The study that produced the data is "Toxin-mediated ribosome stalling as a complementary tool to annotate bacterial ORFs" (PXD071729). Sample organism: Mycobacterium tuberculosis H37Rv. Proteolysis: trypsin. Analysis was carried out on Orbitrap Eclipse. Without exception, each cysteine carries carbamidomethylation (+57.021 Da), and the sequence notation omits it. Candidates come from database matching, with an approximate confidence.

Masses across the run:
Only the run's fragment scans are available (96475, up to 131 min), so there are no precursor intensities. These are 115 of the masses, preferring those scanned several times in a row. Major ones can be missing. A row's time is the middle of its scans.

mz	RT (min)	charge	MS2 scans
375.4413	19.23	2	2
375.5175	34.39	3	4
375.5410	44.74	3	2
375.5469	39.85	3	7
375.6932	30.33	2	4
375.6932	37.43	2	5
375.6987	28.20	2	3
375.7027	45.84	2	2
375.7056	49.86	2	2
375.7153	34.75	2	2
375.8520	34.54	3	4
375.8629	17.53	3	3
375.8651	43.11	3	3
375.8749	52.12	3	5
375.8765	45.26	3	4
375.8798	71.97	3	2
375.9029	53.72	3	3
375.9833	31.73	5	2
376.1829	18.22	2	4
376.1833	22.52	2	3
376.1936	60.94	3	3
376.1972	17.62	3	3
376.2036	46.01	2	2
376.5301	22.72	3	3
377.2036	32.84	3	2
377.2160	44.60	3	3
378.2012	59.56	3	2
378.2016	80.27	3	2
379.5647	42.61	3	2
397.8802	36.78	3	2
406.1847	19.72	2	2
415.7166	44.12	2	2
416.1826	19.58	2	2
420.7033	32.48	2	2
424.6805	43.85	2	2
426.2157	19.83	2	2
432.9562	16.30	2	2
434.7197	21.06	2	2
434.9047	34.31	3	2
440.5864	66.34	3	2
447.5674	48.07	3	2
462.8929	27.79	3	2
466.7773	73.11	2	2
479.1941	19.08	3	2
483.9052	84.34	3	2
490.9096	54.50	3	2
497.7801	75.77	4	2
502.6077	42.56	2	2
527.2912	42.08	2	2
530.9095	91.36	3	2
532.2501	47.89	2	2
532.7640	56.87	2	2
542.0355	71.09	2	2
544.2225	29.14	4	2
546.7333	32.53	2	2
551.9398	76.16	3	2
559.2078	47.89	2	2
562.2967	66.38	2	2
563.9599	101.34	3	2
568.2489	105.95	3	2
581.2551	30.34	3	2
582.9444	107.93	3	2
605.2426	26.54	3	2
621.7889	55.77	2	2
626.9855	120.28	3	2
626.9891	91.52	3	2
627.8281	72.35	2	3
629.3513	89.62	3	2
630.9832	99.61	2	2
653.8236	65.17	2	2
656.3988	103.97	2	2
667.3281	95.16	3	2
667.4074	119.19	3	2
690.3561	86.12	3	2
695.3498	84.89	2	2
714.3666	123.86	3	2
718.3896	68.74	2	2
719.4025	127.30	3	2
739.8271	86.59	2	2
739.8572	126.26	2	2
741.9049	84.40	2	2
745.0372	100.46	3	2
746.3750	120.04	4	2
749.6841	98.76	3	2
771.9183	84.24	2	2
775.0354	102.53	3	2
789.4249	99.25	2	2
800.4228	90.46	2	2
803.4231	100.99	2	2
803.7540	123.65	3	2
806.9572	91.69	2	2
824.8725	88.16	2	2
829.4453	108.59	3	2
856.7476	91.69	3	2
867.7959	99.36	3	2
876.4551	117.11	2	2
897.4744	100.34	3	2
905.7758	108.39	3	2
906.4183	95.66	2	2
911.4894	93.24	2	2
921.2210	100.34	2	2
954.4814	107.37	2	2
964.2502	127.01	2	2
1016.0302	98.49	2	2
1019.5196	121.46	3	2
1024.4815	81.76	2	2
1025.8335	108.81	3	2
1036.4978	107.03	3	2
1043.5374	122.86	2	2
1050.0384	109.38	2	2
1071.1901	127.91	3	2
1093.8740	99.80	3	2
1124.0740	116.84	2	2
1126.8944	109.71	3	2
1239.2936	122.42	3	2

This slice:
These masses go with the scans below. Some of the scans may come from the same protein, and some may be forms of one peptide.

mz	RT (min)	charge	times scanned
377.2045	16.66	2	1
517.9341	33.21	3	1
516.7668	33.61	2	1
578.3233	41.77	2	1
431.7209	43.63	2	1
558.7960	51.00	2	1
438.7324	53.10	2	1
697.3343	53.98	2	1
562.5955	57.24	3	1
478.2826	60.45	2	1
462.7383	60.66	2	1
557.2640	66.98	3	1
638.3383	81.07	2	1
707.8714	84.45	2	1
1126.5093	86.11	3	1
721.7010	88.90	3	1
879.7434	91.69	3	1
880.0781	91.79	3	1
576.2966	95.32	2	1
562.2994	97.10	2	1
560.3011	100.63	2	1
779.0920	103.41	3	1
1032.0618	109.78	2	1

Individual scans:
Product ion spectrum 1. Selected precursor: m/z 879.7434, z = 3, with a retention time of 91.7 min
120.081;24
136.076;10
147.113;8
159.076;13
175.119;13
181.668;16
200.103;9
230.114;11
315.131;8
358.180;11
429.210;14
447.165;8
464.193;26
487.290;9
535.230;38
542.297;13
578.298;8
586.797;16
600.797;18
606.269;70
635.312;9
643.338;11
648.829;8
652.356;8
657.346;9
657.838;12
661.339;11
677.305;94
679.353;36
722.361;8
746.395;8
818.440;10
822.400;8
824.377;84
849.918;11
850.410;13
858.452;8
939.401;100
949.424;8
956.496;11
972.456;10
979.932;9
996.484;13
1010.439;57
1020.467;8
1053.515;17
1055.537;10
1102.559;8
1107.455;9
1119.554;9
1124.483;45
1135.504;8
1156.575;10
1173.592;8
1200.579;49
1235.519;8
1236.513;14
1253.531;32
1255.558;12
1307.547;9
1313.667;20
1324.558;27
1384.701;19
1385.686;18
Identified fragments:
* 175.119 = y1
* 464.193 = y3
* 535.230 = y4
* 606.269 = y5
* 677.305 = y6
* 824.377 = y7
* 939.401 = y8
* 1010.439 = y9
* 1124.483 = y10
* 1253.531 = y11
* 1324.558 = y12
* 979.932 = y18 2+
* 159.076 = b2
* 230.114 = b3
* 429.210 = b5
* 542.297 = b6
* 679.353 = b7
* 996.484 = b10
* 1053.515 = b11
* 1200.579 = b12
* 600.797 = b12 2+
* 1313.667 = b13
* 657.346 = b13 2+
* 1384.701 = b14
* 849.918 = b17 2+
* 447.165 = y3-NH3
* 1107.455 = y10-NH3
* 1235.519 = y11-H2O
* 1236.513 = y11-NH3
* 1307.547 = y12-NH3
* 661.339 = b7-H2O
* 648.829 = b13-NH3 2+
* 972.456 = b19-NH3 2+
* 200.103 = int(AQ)
* 315.131 = int(AEN)
* 120.081 = immonium F
* 136.076 = immonium Y
Rank 1: TGAQAIHPGYGFLAENADFAAACER 0.99
From: Biotin-dependent 3-methylcrotonyl-coenzyme A carboxylase alpha1 subunit (accA1, P9WPQ3)

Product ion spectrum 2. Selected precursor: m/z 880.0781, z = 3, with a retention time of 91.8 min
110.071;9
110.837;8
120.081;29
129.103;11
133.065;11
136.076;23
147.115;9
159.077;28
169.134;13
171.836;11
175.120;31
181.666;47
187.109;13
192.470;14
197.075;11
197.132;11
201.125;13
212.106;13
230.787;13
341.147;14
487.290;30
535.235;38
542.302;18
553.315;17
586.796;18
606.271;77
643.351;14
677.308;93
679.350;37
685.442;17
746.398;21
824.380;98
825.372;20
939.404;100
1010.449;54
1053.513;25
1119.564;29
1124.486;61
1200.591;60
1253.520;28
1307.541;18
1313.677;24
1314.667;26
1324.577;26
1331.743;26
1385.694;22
Identified fragments:
* 175.120 = y1
* 535.235 = y4
* 606.271 = y5
* 677.308 = y6
* 824.380 = y7
* 939.404 = y8
* 1010.449 = y9
* 1124.486 = y10
* 1253.520 = y11
* 1324.577 = y12
* 159.077 = b2
* 542.302 = b6
* 679.350 = b7
* 1053.513 = b11
* 1200.591 = b12
* 1313.677 = b13
* 1307.541 = y12-NH3
* 212.106 = b3-H2O
* 341.147 = b4-NH3
* 110.071 = immonium H
* 120.081 = immonium F
* 136.076 = immonium Y
Rank 1: TGAQAIHPGYGFLAENADFAAACER via the M+1 peak 0.99
From: Biotin-dependent 3-methylcrotonyl-coenzyme A carboxylase alpha1 subunit (accA1, P9WPQ3)

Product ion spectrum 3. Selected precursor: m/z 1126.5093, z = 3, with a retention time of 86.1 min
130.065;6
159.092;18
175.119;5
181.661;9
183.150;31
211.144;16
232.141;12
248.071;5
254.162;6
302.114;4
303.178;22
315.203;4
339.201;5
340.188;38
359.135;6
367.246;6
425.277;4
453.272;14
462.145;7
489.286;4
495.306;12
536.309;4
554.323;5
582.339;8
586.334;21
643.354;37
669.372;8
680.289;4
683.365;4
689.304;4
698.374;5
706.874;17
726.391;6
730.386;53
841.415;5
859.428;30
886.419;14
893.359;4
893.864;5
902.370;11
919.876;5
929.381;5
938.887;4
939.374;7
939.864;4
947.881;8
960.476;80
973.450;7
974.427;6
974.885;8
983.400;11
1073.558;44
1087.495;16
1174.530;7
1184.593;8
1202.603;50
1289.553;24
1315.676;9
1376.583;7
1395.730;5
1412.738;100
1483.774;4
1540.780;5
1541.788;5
Identified fragments:
* 175.119 = y1
* 232.141 = y2
* 303.178 = y3
* 489.286 = y5
* 586.334 = y6
* 643.354 = y7
* 730.386 = y8
* 859.428 = y9
* 960.476 = y10
* 1073.558 = y11
* 1202.603 = y12
* 1315.676 = y13
* 1412.738 = y14
* 706.874 = y14 2+
* 1483.774 = y15
* 1540.780 = y16
* 254.162 = b2
* 367.246 = b3
* 495.306 = b4
* 582.339 = b5
* 669.372 = b6
* 726.391 = b7
* 886.419 = b8
* 973.450 = b9
* 1087.495 = b10
* 1174.530 = b11
* 1289.553 = b12
* 1376.583 = b13
* 947.881 = b17 2+
* 983.400 = b18 2+
* 841.415 = y9-H2O
* 1184.593 = y12-H2O
* 1395.730 = y14-NH3
* 680.289 = b13-NH3 2+
* 939.374 = b17-NH3 2+
* 974.885 = b18-NH3 2+
* 183.150 = int(PL-CO)
* 211.144 = int(PL)
* 248.071 = int(CS)
* 302.114 = int(WD)
* 339.201 = int(PLQ)
* 340.188 = int(PIE)
* 359.135 = int(WDG)
* 453.272 = int(PIEI)
* 462.145 = int(CWD)
* 554.323 = int(PIEIT)
* 683.365 = int(PIEITE)
* 159.092 = immonium W
* 1541.788 = y16 isotope
Rank 1: RPLQSSGCSNSDSCWDGAPIEITESGPSVAGR 0.99
From: Carboxylesterase/phospholipase LipF (lipF, O06350)

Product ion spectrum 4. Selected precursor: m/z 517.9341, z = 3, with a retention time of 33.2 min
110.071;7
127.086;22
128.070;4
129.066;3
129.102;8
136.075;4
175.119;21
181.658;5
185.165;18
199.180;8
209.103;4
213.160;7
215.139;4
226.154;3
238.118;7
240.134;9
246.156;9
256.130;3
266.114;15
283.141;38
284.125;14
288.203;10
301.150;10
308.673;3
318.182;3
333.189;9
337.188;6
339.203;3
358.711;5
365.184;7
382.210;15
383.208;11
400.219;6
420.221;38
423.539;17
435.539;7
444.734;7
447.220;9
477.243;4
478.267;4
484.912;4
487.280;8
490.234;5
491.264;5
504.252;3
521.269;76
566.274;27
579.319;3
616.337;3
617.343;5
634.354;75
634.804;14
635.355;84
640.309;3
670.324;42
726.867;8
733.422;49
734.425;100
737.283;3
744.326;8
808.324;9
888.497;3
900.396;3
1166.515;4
Identified fragments:
* 175.119 = y1
* 444.734 = y7 2+
* 566.274 = y10 2+
* 634.804 = y11 2+
* 423.539 = y11 3+
* 670.324 = y12 2+
* 447.220 = y12 3+
* 726.867 = y13 2+
* 484.912 = y13 3+
* 213.160 = b2
* 185.165 = a2
* 110.071 = immonium H
Rank 1: VIAHGADREEALDR 0.90
From: Biotin-dependent 3-methylcrotonyl-coenzyme A carboxylase alpha1 subunit (accA1, P9WPQ3)

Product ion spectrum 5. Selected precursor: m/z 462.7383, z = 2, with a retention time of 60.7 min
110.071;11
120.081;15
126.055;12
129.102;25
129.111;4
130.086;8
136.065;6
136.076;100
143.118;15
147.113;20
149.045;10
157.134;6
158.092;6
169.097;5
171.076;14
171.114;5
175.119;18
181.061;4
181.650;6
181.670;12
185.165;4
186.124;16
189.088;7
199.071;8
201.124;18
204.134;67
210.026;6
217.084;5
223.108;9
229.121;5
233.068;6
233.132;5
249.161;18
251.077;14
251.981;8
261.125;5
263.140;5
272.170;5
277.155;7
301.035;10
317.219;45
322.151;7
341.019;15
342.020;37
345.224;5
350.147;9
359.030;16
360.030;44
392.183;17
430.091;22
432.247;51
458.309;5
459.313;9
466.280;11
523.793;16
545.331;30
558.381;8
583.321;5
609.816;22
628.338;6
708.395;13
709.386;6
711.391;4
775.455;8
Identified fragments:
* 147.113 = y1
* 204.134 = y2
* 317.219 = y3
* 432.247 = y4
* 545.331 = y5
* 708.395 = y6
* 217.084 = b2
* 129.102 = y1-H2O
* 130.086 = y1-NH3
* 186.124 = y2-H2O
* 199.071 = b2-H2O
* 189.088 = a2
* 392.183 = int(YLD)
* 136.076 = immonium Y
Rank 1: ESYLDIGK 0.99
From: Biotin-dependent 3-methylcrotonyl-coenzyme A carboxylase alpha1 subunit (accA1, P9WPQ3)

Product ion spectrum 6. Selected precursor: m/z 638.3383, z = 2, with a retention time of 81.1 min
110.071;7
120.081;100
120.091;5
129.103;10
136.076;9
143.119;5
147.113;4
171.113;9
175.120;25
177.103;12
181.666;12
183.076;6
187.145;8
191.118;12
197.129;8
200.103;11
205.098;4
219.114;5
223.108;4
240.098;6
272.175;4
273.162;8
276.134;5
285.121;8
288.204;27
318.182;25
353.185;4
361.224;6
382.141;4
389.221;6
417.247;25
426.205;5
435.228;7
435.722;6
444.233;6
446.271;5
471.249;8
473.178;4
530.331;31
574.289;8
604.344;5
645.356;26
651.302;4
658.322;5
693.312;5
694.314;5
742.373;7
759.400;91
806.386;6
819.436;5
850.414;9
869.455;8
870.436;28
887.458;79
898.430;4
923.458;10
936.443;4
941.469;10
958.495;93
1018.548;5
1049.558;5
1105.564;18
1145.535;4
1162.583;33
Identified fragments:
* 175.120 = y1
* 288.204 = y2
* 417.247 = y3
* 530.331 = y4
* 645.356 = y5
* 759.400 = y6
* 887.458 = y7
* 444.233 = y7 2+
* 958.495 = y8
* 1105.564 = y9
* 1162.583 = y10
* 171.113 = b2
* 318.182 = b3
* 389.221 = b4
* 742.373 = y6-NH3
* 869.455 = y7-H2O
* 870.436 = y7-NH3
* 435.228 = y7-H2O 2+
* 435.722 = y7-NH3 2+
* 941.469 = y8-NH3
* 143.119 = a2
* 361.224 = a4
* 177.103 = int(GF-CO)
* 191.118 = int(FA-CO)
* 200.103 = int(AQ)
* 205.098 = int(GF)
* 219.114 = int(FA)
* 276.134 = int(GFA)
* 471.249 = int(DIEL)
* 120.081 = immonium F
Rank 1: LGFAQNDIELR 0.99
From: Biotin-dependent 3-methylcrotonyl-coenzyme A carboxylase alpha1 subunit (accA1, P9WPQ3)

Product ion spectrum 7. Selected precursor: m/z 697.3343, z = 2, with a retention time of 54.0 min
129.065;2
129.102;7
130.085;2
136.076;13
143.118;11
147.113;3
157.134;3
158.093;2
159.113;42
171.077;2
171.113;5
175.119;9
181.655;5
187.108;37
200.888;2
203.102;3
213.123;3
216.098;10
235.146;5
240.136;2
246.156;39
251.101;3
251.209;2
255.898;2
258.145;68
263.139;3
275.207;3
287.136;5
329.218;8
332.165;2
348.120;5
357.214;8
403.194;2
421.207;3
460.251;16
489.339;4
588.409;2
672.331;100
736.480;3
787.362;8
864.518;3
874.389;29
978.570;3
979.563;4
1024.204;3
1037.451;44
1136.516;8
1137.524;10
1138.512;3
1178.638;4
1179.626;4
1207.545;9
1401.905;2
Identified fragments:
* 175.119 = y1
* 246.156 = y2
* 460.251 = y4
* 672.331 = y6
* 787.362 = y7
* 874.389 = y8
* 1037.451 = y9
* 1136.516 = y10
* 187.108 = b2
* 258.145 = b3
* 357.214 = b4
* 158.093 = y1-NH3
* 240.136 = b3-H2O
* 159.113 = a2
* 329.218 = a4
* 143.118 = int(VA-CO)
* 171.113 = int(VA)
* 235.146 = int(VY-CO)
* 251.101 = int(YS)
* 263.139 = int(VY)
* 421.207 = int(AVYS)
* 136.076 = immonium Y
* 1137.524 = y10 isotope
Rank 1: SVAVYSDPDVDAR 0.99
From: Biotin-dependent 3-methylcrotonyl-coenzyme A carboxylase alpha1 subunit (accA1, P9WPQ3)

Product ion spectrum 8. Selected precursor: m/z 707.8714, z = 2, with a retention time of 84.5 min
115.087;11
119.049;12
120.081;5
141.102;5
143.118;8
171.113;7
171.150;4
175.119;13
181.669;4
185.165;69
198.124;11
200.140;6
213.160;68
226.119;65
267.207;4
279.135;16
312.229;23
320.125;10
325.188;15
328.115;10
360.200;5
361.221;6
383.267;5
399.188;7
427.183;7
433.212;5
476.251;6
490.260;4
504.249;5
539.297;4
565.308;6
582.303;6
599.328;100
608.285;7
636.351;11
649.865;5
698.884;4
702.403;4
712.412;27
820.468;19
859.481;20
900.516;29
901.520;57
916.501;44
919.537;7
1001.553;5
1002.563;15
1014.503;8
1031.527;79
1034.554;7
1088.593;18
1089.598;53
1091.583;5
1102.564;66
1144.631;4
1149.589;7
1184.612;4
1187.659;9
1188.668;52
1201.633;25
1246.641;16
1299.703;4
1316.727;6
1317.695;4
Identified fragments:
* 175.119 = y1
* 565.308 = y5
* 636.351 = y6
* 820.468 = y8
* 919.537 = y9
* 1034.554 = y10
* 1149.589 = y11
* 1246.641 = y12
* 1317.695 = y13
* 141.102 = a2
Rank 1: PAPDDVLAAGGLYR 0.90
From: Biotin-dependent 3-methylcrotonyl-coenzyme A carboxylase alpha1 subunit (accA1, P9WPQ3)

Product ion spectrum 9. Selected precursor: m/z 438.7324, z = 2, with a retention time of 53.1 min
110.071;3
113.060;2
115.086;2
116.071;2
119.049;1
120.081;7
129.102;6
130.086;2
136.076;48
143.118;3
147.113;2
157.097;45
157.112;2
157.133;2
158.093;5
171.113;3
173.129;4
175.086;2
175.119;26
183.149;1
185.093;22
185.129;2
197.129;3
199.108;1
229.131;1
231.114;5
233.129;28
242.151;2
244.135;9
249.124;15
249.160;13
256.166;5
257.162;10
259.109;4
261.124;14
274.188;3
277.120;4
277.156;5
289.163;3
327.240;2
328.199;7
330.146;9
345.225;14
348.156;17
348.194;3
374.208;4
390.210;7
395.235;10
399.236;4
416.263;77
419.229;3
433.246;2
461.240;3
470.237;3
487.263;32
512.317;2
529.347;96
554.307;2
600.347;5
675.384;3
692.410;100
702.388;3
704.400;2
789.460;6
Identified fragments:
* 175.119 = y1
* 289.163 = y3
* 390.210 = y4
* 244.135 = y5 2+
* 600.347 = y6
* 374.208 = y7 2+
* 277.120 = b2
* 158.093 = y1-NH3
* 470.237 = y5-NH3
* 259.109 = b2-H2O
* 249.124 = a2
* 120.081 = immonium F
Rank 1: EFLPTGGR 0.99
From: Biotin-dependent 3-methylcrotonyl-coenzyme A carboxylase alpha1 subunit (accA1, P9WPQ3)
Probably co-isolated: SPYLAAVR (2+), giving b2 185.093, y2 274.188, y3 345.225, b3 348.156, y4 416.263, b4 461.240, y5 529.347, y6 692.410, b7 702.388, y7 789.460

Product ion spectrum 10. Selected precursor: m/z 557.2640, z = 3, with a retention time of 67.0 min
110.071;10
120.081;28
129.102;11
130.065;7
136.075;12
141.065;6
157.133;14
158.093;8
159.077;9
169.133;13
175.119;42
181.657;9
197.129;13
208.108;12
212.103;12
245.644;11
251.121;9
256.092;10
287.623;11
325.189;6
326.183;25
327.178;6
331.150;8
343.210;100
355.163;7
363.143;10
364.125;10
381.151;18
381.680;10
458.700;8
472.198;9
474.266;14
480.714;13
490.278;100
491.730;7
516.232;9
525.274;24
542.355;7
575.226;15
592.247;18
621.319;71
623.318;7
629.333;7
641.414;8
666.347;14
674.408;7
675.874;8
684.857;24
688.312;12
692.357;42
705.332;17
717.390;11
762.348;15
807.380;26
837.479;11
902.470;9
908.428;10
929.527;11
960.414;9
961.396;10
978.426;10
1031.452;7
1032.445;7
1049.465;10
Identified fragments:
* 175.119 = y1
* 343.210 = y3
* 490.278 = y4
* 245.644 = y4 2+
* 621.319 = y5
* 692.357 = y6
* 807.380 = y7
* 908.428 = y8
* 381.151 = b3
* 592.247 = b5
* 705.332 = b6
* 762.348 = b7
* 381.680 = b7 2+
* 978.426 = b9
* 1049.465 = b10
* 158.093 = y1-NH3
* 326.183 = y3-NH3
* 363.143 = b3-H2O
* 364.125 = b3-NH3
* 575.226 = b5-NH3
* 287.623 = b5-H2O 2+
* 688.312 = b6-NH3
* 960.414 = b9-H2O
* 961.396 = b9-NH3
* 480.714 = b9-H2O 2+
* 1031.452 = b10-H2O
* 1032.445 = b10-NH3
* 516.232 = b10-H2O 2+
* 141.065 = int(GT-H2O)
* 159.077 = int(GT)
* 212.103 = int(PN)
* 325.189 = int(PNI)
* 110.071 = immonium H
* 120.081 = immonium F
Rank 1: QDHPNIGTDAMFPAR 0.99
From: Carboxylesterase/phospholipase LipF (lipF, O06350)

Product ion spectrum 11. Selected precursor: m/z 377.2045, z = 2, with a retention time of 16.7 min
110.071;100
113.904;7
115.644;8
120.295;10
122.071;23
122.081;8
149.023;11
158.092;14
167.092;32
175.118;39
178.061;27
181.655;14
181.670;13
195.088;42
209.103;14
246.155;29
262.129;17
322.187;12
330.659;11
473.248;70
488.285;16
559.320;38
Identified fragments:
* 175.118 = y1
* 246.155 = y2
* 488.285 = y4
* 559.320 = y5
* 195.088 = b2
* 158.092 = y1-NH3
* 167.092 = a2
* 209.103 = int(HA)
* 322.187 = int(HAI)
* 110.071 = immonium H
Rank 1: GHAIEAR 0.98
From: Biotin-dependent 3-methylcrotonyl-coenzyme A carboxylase alpha1 subunit (accA1, P9WPQ3)

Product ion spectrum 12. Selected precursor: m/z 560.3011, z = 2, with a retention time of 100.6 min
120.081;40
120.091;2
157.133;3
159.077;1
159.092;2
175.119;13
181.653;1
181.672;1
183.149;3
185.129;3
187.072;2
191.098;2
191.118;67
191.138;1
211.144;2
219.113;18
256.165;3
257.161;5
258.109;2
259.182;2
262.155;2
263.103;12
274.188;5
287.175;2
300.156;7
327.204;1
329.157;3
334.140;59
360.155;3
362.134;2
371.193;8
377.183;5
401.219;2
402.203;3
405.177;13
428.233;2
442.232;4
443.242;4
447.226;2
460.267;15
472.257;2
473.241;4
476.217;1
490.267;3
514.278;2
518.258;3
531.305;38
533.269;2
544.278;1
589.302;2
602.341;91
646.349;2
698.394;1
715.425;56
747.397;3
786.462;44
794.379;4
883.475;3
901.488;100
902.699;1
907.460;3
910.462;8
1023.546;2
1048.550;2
Identified fragments:
* 175.119 = y1
* 274.188 = y2
* 460.267 = y3
* 531.305 = y4
* 602.341 = y5
* 715.425 = y6
* 786.462 = y7
* 901.488 = y8
* 1048.550 = y9
* 219.113 = b2
* 334.140 = b3
* 405.177 = b4
* 518.258 = b5
* 589.302 = b6
* 257.161 = y2-NH3
* 443.242 = y3-NH3
* 514.278 = y4-NH3
* 698.394 = y6-NH3
* 883.475 = y8-H2O
* 191.118 = a2
* 377.183 = a4
* 490.267 = a5
* 157.133 = int(AL-CO)
* 159.077 = int(DA-CO)
* 185.129 = int(AL)
* 187.072 = int(DA)
* 256.165 = int(ALA)
* 263.103 = int(FD)
* 300.156 = int(DAL)
* 327.204 = int(ALAA)
* 371.193 = int(DALA)
* 447.226 = int(FDAL)
* 120.081 = immonium F
* 159.092 = immonium W
Rank 1: AFDALAAWVR 0.99
From: Carboxylesterase/phospholipase LipF (lipF, O06350)

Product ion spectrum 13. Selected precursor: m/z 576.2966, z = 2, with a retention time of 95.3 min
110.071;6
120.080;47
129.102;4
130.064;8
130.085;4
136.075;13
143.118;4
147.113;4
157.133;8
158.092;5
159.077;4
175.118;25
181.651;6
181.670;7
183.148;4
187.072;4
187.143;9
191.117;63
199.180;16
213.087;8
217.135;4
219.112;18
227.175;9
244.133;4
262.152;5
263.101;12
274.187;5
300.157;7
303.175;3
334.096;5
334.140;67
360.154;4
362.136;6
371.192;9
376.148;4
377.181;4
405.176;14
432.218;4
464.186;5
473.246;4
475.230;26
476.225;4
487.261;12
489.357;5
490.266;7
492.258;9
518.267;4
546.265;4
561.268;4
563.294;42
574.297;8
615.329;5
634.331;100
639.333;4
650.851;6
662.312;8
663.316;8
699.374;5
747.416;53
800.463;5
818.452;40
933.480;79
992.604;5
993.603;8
Against scan 12, this peptide measures about 31.99 Da heavier. Recurring here: scan 12's b2, b3, b4, b5, y1 and y2. Shifted by that mass: that scan's y3 to 492.258, y4 to 563.294, y5 to 634.331, y6 to 747.416, y7 to 818.452.
Identified fragments:
* 175.118 = y1
* 274.187 = y2
* 492.258 = y3
* 563.294 = y4
* 634.331 = y5
* 747.416 = y6
* 818.452 = y7
* 933.480 = y8
* 219.112 = b2
* 334.140 = b3
* 405.176 = b4
* 518.267 = b5
* 158.092 = y1-NH3
* 475.230 = y3-NH3
* 546.265 = y4-NH3
* 191.117 = a2
* 377.181 = a4
* 490.266 = a5
* 159.077 = int(DA-CO)
* 187.072 = int(DA)
* 263.101 = int(FD)
* 300.157 = int(DAL)
* 371.192 = int(DALA)
* 120.080 = immonium F
Rank 1: AFDALAAW[Dioxidation]VR 0.90
From: Carboxylesterase/phospholipase LipF (lipF, O06350)

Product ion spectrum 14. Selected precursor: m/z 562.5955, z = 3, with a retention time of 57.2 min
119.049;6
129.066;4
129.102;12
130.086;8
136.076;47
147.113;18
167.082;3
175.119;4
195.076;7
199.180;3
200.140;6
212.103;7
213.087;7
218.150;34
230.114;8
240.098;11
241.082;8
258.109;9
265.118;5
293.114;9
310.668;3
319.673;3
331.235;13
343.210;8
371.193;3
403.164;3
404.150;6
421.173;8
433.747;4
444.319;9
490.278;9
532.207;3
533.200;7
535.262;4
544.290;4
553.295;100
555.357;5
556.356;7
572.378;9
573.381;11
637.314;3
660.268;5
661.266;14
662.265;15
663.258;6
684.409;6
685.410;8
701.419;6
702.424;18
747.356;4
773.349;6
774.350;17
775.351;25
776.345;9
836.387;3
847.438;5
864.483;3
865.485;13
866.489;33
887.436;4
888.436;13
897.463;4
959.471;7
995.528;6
Relative to scan 10, this peptide measures about 15.99 Da heavier. Recurring here: that scan's y1, y3 and y4. Moved by the same mass: that scan's y5 to 637.314.
Identified fragments:
* 175.119 = y1
* 343.210 = y3
* 490.278 = y4
* 637.314 = y5
Rank 1: QDHPNIGTDAM[Oxidation]FPAR 0.90
From: Carboxylesterase/phospholipase LipF (lipF, O06350)
Probably co-isolated: QEYEQLIAK (2+), giving y1 147.113, y2 218.150, b2 258.109, y3 331.235, b3 421.173, y4 444.319, y5 572.378, y6 701.419, y7 864.483

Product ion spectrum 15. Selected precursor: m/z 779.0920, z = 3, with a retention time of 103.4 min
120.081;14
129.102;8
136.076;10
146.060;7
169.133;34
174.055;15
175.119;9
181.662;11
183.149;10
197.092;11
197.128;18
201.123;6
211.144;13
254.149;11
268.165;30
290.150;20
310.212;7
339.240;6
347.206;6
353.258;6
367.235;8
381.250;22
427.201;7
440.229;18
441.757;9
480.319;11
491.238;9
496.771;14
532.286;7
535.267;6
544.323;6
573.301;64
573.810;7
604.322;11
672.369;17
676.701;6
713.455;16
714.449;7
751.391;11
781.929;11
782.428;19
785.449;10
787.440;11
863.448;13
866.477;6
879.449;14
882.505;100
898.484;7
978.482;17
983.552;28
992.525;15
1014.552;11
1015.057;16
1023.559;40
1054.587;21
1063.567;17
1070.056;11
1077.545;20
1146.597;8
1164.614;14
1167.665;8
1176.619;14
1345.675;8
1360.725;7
Identified fragments:
* 175.119 = y1
* 347.206 = y3
* 573.301 = y5
* 672.369 = y6
* 785.449 = y7
* 882.505 = y8
* 441.757 = y8 2+
* 983.552 = y9
* 1054.587 = y10
* 1167.665 = y11
* 1023.559 = y19 2+
* 290.150 = b2
* 1014.552 = y19-H2O 2+
* 1015.057 = y19-NH3 2+
* 310.212 = int(PLV)
* 491.238 = int(PGQAH)
* 604.322 = int(PGQAHL)
* 120.081 = immonium F
Rank 1: VW[Trp->Kynurenin]PGQAHLFQLATPLVPEATR 0.90
From: Carboxylesterase/phospholipase LipF (lipF, O06350)

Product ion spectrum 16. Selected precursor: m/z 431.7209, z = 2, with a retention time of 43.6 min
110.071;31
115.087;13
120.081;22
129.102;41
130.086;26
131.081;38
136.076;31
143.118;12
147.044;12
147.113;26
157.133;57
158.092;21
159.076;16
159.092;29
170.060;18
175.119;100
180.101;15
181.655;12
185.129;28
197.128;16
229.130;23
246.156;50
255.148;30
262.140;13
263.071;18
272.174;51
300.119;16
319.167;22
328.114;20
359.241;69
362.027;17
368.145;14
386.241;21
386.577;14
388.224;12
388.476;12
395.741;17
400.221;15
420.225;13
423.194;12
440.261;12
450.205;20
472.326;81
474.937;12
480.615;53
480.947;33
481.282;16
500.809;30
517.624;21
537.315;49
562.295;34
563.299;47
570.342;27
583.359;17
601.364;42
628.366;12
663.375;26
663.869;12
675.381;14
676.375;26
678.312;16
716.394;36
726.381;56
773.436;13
Identified fragments:
* 147.113 = y1
* 262.140 = y2
* 319.167 = y3
* 450.205 = y4
* 678.312 = y6
* 185.129 = b2
* 129.102 = y1-H2O
* 130.086 = y1-NH3
* 157.133 = a2
Rank 1: AIEVMGDK 0.90
From: Biotin-dependent 3-methylcrotonyl-coenzyme A carboxylase alpha1 subunit (accA1, P9WPQ3)
Probably co-isolated: M[Oxidation]DEILAR (2+), giving y1 175.119, y2 246.156, b2 263.071, y3 359.241, y4 472.326, y5 601.364, y6 716.394

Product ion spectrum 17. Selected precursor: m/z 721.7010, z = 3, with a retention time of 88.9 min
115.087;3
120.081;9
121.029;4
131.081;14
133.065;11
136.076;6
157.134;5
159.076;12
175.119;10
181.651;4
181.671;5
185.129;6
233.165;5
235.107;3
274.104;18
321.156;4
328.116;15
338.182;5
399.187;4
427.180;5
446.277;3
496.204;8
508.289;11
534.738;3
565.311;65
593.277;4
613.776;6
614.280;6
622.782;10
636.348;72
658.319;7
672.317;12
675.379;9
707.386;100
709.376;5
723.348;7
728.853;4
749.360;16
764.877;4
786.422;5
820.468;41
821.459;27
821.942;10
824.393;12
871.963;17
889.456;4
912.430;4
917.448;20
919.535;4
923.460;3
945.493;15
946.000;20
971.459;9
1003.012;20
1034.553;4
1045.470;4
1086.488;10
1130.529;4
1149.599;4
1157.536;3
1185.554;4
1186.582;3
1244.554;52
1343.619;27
Relative to scan 8, the neutral mass is about 748.35 Da heavier. Recurring here: that scan's y1, y5, y6, y8, y9 and y11.
Identified fragments:
* 175.119 = y1
* 338.182 = y2
* 508.289 = y4
* 565.311 = y5
* 636.348 = y6
* 707.386 = y7
* 820.468 = y8
* 919.535 = y9
* 1149.599 = y11
* 871.963 = y17 2+
* 945.493 = y18 2+
* 1003.012 = y19 2+
* 159.076 = b2
* 274.104 = b3
* 749.360 = b7
* 917.448 = b9
* 1244.554 = b12
* 622.782 = b12 2+
* 1343.619 = b13
* 672.317 = b13 2+
* 728.853 = b14 2+
* 321.156 = y2-NH3
* 613.776 = b12-H2O 2+
* 131.081 = a2
* 889.456 = a9
* 157.134 = int(LA-CO)
* 185.129 = int(LA)
* 328.116 = int(PDD)
* 427.180 = int(PDDV)
* 496.204 = int(PAPDD)
* 120.081 = immonium F
* 136.076 = immonium Y
* 614.280 = b12-H2O 2+ isotope
* 946.000 = y18 2+ isotope
Rank 1: SADFTARPAPDDVLAAGGLYR 0.99
From: Biotin-dependent 3-methylcrotonyl-coenzyme A carboxylase alpha1 subunit (accA1, P9WPQ3)

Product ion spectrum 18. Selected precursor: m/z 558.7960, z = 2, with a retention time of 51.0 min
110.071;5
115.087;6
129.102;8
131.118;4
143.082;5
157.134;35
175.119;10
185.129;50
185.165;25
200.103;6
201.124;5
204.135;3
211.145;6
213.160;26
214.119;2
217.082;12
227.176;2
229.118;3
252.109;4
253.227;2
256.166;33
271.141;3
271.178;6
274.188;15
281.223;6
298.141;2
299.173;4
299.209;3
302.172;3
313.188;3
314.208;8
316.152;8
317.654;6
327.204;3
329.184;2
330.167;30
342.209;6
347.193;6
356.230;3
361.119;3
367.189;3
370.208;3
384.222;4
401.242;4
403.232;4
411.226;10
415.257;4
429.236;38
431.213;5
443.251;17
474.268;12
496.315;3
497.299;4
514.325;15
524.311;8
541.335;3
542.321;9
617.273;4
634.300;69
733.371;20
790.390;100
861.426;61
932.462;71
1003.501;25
Identified fragments:
* 175.119 = y1
* 274.188 = y2
* 403.232 = y3
* 474.268 = y4
* 634.300 = y5
* 317.654 = y5 2+
* 733.371 = y6
* 367.189 = y6 2+
* 790.390 = y7
* 861.426 = y8
* 431.213 = y8 2+
* 932.462 = y9
* 1003.501 = y10
* 185.129 = b2
* 256.166 = b3
* 327.204 = b4
* 384.222 = b5
* 617.273 = y5-NH3
* 157.134 = a2
* 299.209 = a4
* 356.230 = a5
* 115.087 = int(AA-CO)
* 143.082 = int(AA)
* 200.103 = int(AAG)
* 201.124 = int(EV-CO)
* 214.119 = int(AAA)
* 229.118 = int(EV)
* 271.141 = int(AAAG)
* 299.173 = int(AAGV)
* 361.119 = int(CAE)
Rank 1: LAAAGVCAEVR 0.99
From: Carboxylesterase/phospholipase LipF (lipF, O06350)

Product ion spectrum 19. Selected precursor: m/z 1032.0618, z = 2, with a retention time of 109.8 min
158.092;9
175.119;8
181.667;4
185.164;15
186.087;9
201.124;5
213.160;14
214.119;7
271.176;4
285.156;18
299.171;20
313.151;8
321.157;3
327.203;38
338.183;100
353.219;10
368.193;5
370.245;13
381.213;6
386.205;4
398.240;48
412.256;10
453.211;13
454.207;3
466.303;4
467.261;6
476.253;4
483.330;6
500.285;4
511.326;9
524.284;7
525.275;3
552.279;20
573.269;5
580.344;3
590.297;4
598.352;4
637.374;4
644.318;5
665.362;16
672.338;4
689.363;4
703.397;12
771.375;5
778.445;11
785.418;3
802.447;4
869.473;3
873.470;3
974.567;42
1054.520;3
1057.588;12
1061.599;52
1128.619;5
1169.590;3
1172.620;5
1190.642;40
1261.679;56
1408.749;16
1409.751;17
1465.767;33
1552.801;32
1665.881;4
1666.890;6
Identified fragments:
* 175.119 = y1
* 338.183 = y2
* 453.211 = y3
* 552.279 = y4
* 665.362 = y5
* 778.445 = y6
* 974.567 = y8
* 1061.599 = y9
* 1190.642 = y10
* 1261.679 = y11
* 1408.749 = y12
* 1465.767 = y13
* 1552.801 = y14
* 1665.881 = y15
* 213.160 = b2
* 327.203 = b3
* 398.240 = b4
* 511.326 = b5
* 598.352 = b6
* 802.447 = b8
* 158.092 = y1-NH3
* 321.157 = y2-NH3
* 381.213 = b4-NH3
* 580.344 = b6-H2O
* 637.374 = b7-H2O
* 785.418 = b8-NH3
* 1169.590 = b12-NH3
* 185.164 = a2
* 370.245 = a4
* 483.330 = a5
* 186.087 = int(NA)
* 201.124 = int(LS)
* 214.119 = int(VN)
* 285.156 = int(VNA)
* 299.171 = int(NAL)
* 386.205 = int(NALS)
* 1409.751 = y12 isotope
* 1666.890 = y15 isotope
Rank 1: IVNALSGFAESPVLIVDYR 0.99
From: Carboxylesterase/phospholipase LipF (lipF, O06350)

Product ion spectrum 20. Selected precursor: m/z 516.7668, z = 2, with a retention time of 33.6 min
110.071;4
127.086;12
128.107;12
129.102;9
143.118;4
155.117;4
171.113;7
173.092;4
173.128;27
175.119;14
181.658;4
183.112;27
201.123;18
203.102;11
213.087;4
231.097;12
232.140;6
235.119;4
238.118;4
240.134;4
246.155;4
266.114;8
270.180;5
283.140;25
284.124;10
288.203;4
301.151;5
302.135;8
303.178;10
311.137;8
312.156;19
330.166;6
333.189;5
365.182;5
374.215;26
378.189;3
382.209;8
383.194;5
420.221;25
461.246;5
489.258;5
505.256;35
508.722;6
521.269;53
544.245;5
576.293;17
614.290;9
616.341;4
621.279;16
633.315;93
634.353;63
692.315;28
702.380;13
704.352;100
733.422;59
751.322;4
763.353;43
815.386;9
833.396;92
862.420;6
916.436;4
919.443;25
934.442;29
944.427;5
Identified fragments:
* 175.119 = y1
* 246.155 = y2
* 461.246 = y4
* 621.279 = y5
* 692.315 = y6
* 763.353 = y7
* 862.420 = y8
* 919.443 = y9
* 171.113 = b2
* 270.180 = b3
* 302.135 = y5-H2O 2+
* 143.118 = a2
Rank 1: IGVAACNTAR 0.99
From: Biotin-dependent 3-methylcrotonyl-coenzyme A carboxylase alpha1 subunit (accA1, P9WPQ3)

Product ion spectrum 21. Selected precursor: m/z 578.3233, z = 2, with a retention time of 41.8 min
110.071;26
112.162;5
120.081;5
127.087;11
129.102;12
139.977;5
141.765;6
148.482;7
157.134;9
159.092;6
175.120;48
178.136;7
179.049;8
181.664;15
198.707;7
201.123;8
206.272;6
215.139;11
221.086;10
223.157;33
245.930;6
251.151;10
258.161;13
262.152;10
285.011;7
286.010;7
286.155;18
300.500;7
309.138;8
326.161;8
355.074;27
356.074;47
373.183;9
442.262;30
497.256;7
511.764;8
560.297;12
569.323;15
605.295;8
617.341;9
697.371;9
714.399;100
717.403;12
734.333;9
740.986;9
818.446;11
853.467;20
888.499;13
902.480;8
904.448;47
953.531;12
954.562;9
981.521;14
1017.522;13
Identified fragments:
* 175.120 = y1
* 617.341 = y6
* 714.399 = y7
* 286.155 = b2
* 442.262 = b3
* 981.521 = b9
* 697.371 = y7-NH3
* 853.467 = y8-NH3
* 258.161 = a2
* 953.531 = a9
* 569.323 = prec-H2O 2+
* 159.092 = immonium W
Rank 1: VWRPGQGTVR 0.90
From: Carboxylesterase/phospholipase LipF (lipF, O06350)

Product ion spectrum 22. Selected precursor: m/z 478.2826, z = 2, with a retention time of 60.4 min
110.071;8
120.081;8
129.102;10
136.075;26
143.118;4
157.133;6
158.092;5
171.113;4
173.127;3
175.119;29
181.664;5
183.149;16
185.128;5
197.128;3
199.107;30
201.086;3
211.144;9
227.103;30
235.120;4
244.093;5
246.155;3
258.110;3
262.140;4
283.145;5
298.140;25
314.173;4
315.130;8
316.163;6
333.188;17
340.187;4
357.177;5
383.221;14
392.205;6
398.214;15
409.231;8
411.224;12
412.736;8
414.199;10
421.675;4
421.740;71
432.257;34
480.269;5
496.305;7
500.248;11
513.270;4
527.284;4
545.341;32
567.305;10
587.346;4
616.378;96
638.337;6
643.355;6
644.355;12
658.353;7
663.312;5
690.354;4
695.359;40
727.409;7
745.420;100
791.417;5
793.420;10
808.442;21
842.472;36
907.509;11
Identified fragments:
* 175.119 = y1
* 246.155 = y2
* 333.188 = y3
* 432.257 = y4
* 545.341 = y5
* 616.378 = y6
* 745.420 = y7
* 842.472 = y8
* 421.740 = y8 2+
* 211.144 = b2
* 340.187 = b3
* 411.224 = b4
* 158.092 = y1-NH3
* 316.163 = y3-NH3
* 727.409 = y7-H2O
* 412.736 = y8-H2O 2+
* 183.149 = a2
* 157.133 = int(AL-CO)
* 185.128 = int(AL)
* 199.107 = int(PE-CO)
* 201.086 = int(EA)
* 227.103 = int(PE)
* 298.140 = int(PEA)
* 314.173 = int(EAL)
Rank 1: LPEALVSAR 0.99
From: Biotin-dependent 3-methylcrotonyl-coenzyme A carboxylase alpha1 subunit (accA1, P9WPQ3)
Probably co-isolated: IGDAAVVIGASAPHR (3+), giving b2 171.113, b4 357.177, y3 409.231, y4 480.269, b6 527.284, y6 638.337, y7 695.359, y8 808.442, y9 907.509

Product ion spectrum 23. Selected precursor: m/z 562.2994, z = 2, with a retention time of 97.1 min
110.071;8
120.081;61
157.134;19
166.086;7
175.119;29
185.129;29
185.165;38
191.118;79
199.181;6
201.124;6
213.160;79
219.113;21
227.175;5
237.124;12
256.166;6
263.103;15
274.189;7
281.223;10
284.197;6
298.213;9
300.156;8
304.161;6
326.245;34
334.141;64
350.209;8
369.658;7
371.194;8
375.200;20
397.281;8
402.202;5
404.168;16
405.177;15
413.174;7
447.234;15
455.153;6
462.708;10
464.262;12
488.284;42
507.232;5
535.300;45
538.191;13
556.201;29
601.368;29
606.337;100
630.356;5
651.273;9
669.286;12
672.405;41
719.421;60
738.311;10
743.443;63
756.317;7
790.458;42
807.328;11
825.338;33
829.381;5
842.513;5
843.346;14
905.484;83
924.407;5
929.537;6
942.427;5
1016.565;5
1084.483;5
Relative to scan 12, the neutral mass is about 4.00 Da heavier. Shared peaks include scan 12's b2, b3, b4, y1 and y2. Shifted by that mass: that scan's y3 to 464.262, y4 to 535.300, y5 to 606.337, y6 to 719.421, y7 to 790.458.
Identified fragments:
* 175.119 = y1
* 274.189 = y2
* 464.262 = y3
* 535.300 = y4
* 606.337 = y5
* 719.421 = y6
* 790.458 = y7
* 905.484 = y8
* 219.113 = b2
* 334.141 = b3
* 405.177 = b4
* 447.234 = y3-NH3
* 191.118 = a2
* 157.134 = int(AL-CO)
* 185.129 = int(AL)
* 256.166 = int(ALA)
* 263.103 = int(FD)
* 300.156 = int(DAL)
* 371.194 = int(DALA)
* 120.081 = immonium F
Rank 1: AFDALAAW[Trp->Kynurenin]VR 0.90
From: Carboxylesterase/phospholipase LipF (lipF, O06350)

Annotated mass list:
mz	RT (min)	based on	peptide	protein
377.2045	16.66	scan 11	GHAIEAR	accA1
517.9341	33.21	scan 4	VIAHGADREEALDR	accA1
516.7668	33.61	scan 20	IGVAACNTAR	accA1
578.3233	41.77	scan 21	VWRPGQGTVR	lipF
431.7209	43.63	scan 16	AIEVMGDK	accA1
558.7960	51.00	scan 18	LAAAGVCAEVR	lipF
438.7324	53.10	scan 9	EFLPTGGR	accA1
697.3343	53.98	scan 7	SVAVYSDPDVDAR	accA1
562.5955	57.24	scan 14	QDHPNIGTDAM[Oxidation]FPAR	lipF
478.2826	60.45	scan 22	LPEALVSAR	accA1
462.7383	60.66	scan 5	ESYLDIGK	accA1
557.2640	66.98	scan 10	QDHPNIGTDAMFPAR	lipF
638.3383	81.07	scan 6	LGFAQNDIELR	accA1
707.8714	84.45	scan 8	PAPDDVLAAGGLYR	accA1
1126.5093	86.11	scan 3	RPLQSSGCSNSDSCWDGAPIEITESGPSVAGR	lipF
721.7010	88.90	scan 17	SADFTARPAPDDVLAAGGLYR	accA1
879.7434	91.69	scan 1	TGAQAIHPGYGFLAENADFAAACER	accA1
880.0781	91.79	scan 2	TGAQAIHPGYGFLAENADFAAACER via the M+1 peak	accA1
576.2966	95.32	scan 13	AFDALAAW[Dioxidation]VR	lipF
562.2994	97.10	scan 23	AFDALAAW[Trp->Kynurenin]VR	lipF
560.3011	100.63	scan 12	AFDALAAWVR	lipF
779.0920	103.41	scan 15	VW[Trp->Kynurenin]PGQAHLFQLATPLVPEATR	lipF
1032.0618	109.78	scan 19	IVNALSGFAESPVLIVDYR	lipF

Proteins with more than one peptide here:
- Scans 1, 2, 4, 5, 6, 7, 8, 9, 11, 16, 17, 20 and 22: 12 peptides of Biotin-dependent 3-methylcrotonyl-coenzyme A carboxylase alpha1 subunit (accA1, P9WPQ3). These scans cover residues 28-40, 58-65, 73-97, 109-116, 177-185, 255-264, 323-340, 349-356, 391-404 and 447-467 of its 654 residues.
- Scans 3, 10, 12, 13, 14, 15, 18, 19, 21 and 23: 7 peptides of Carboxylesterase/phospholipase LipF (lipF, O06350). These scans cover residues 8-39, 75-84, 131-149, 224-248 and 298-329 of its 373 residues.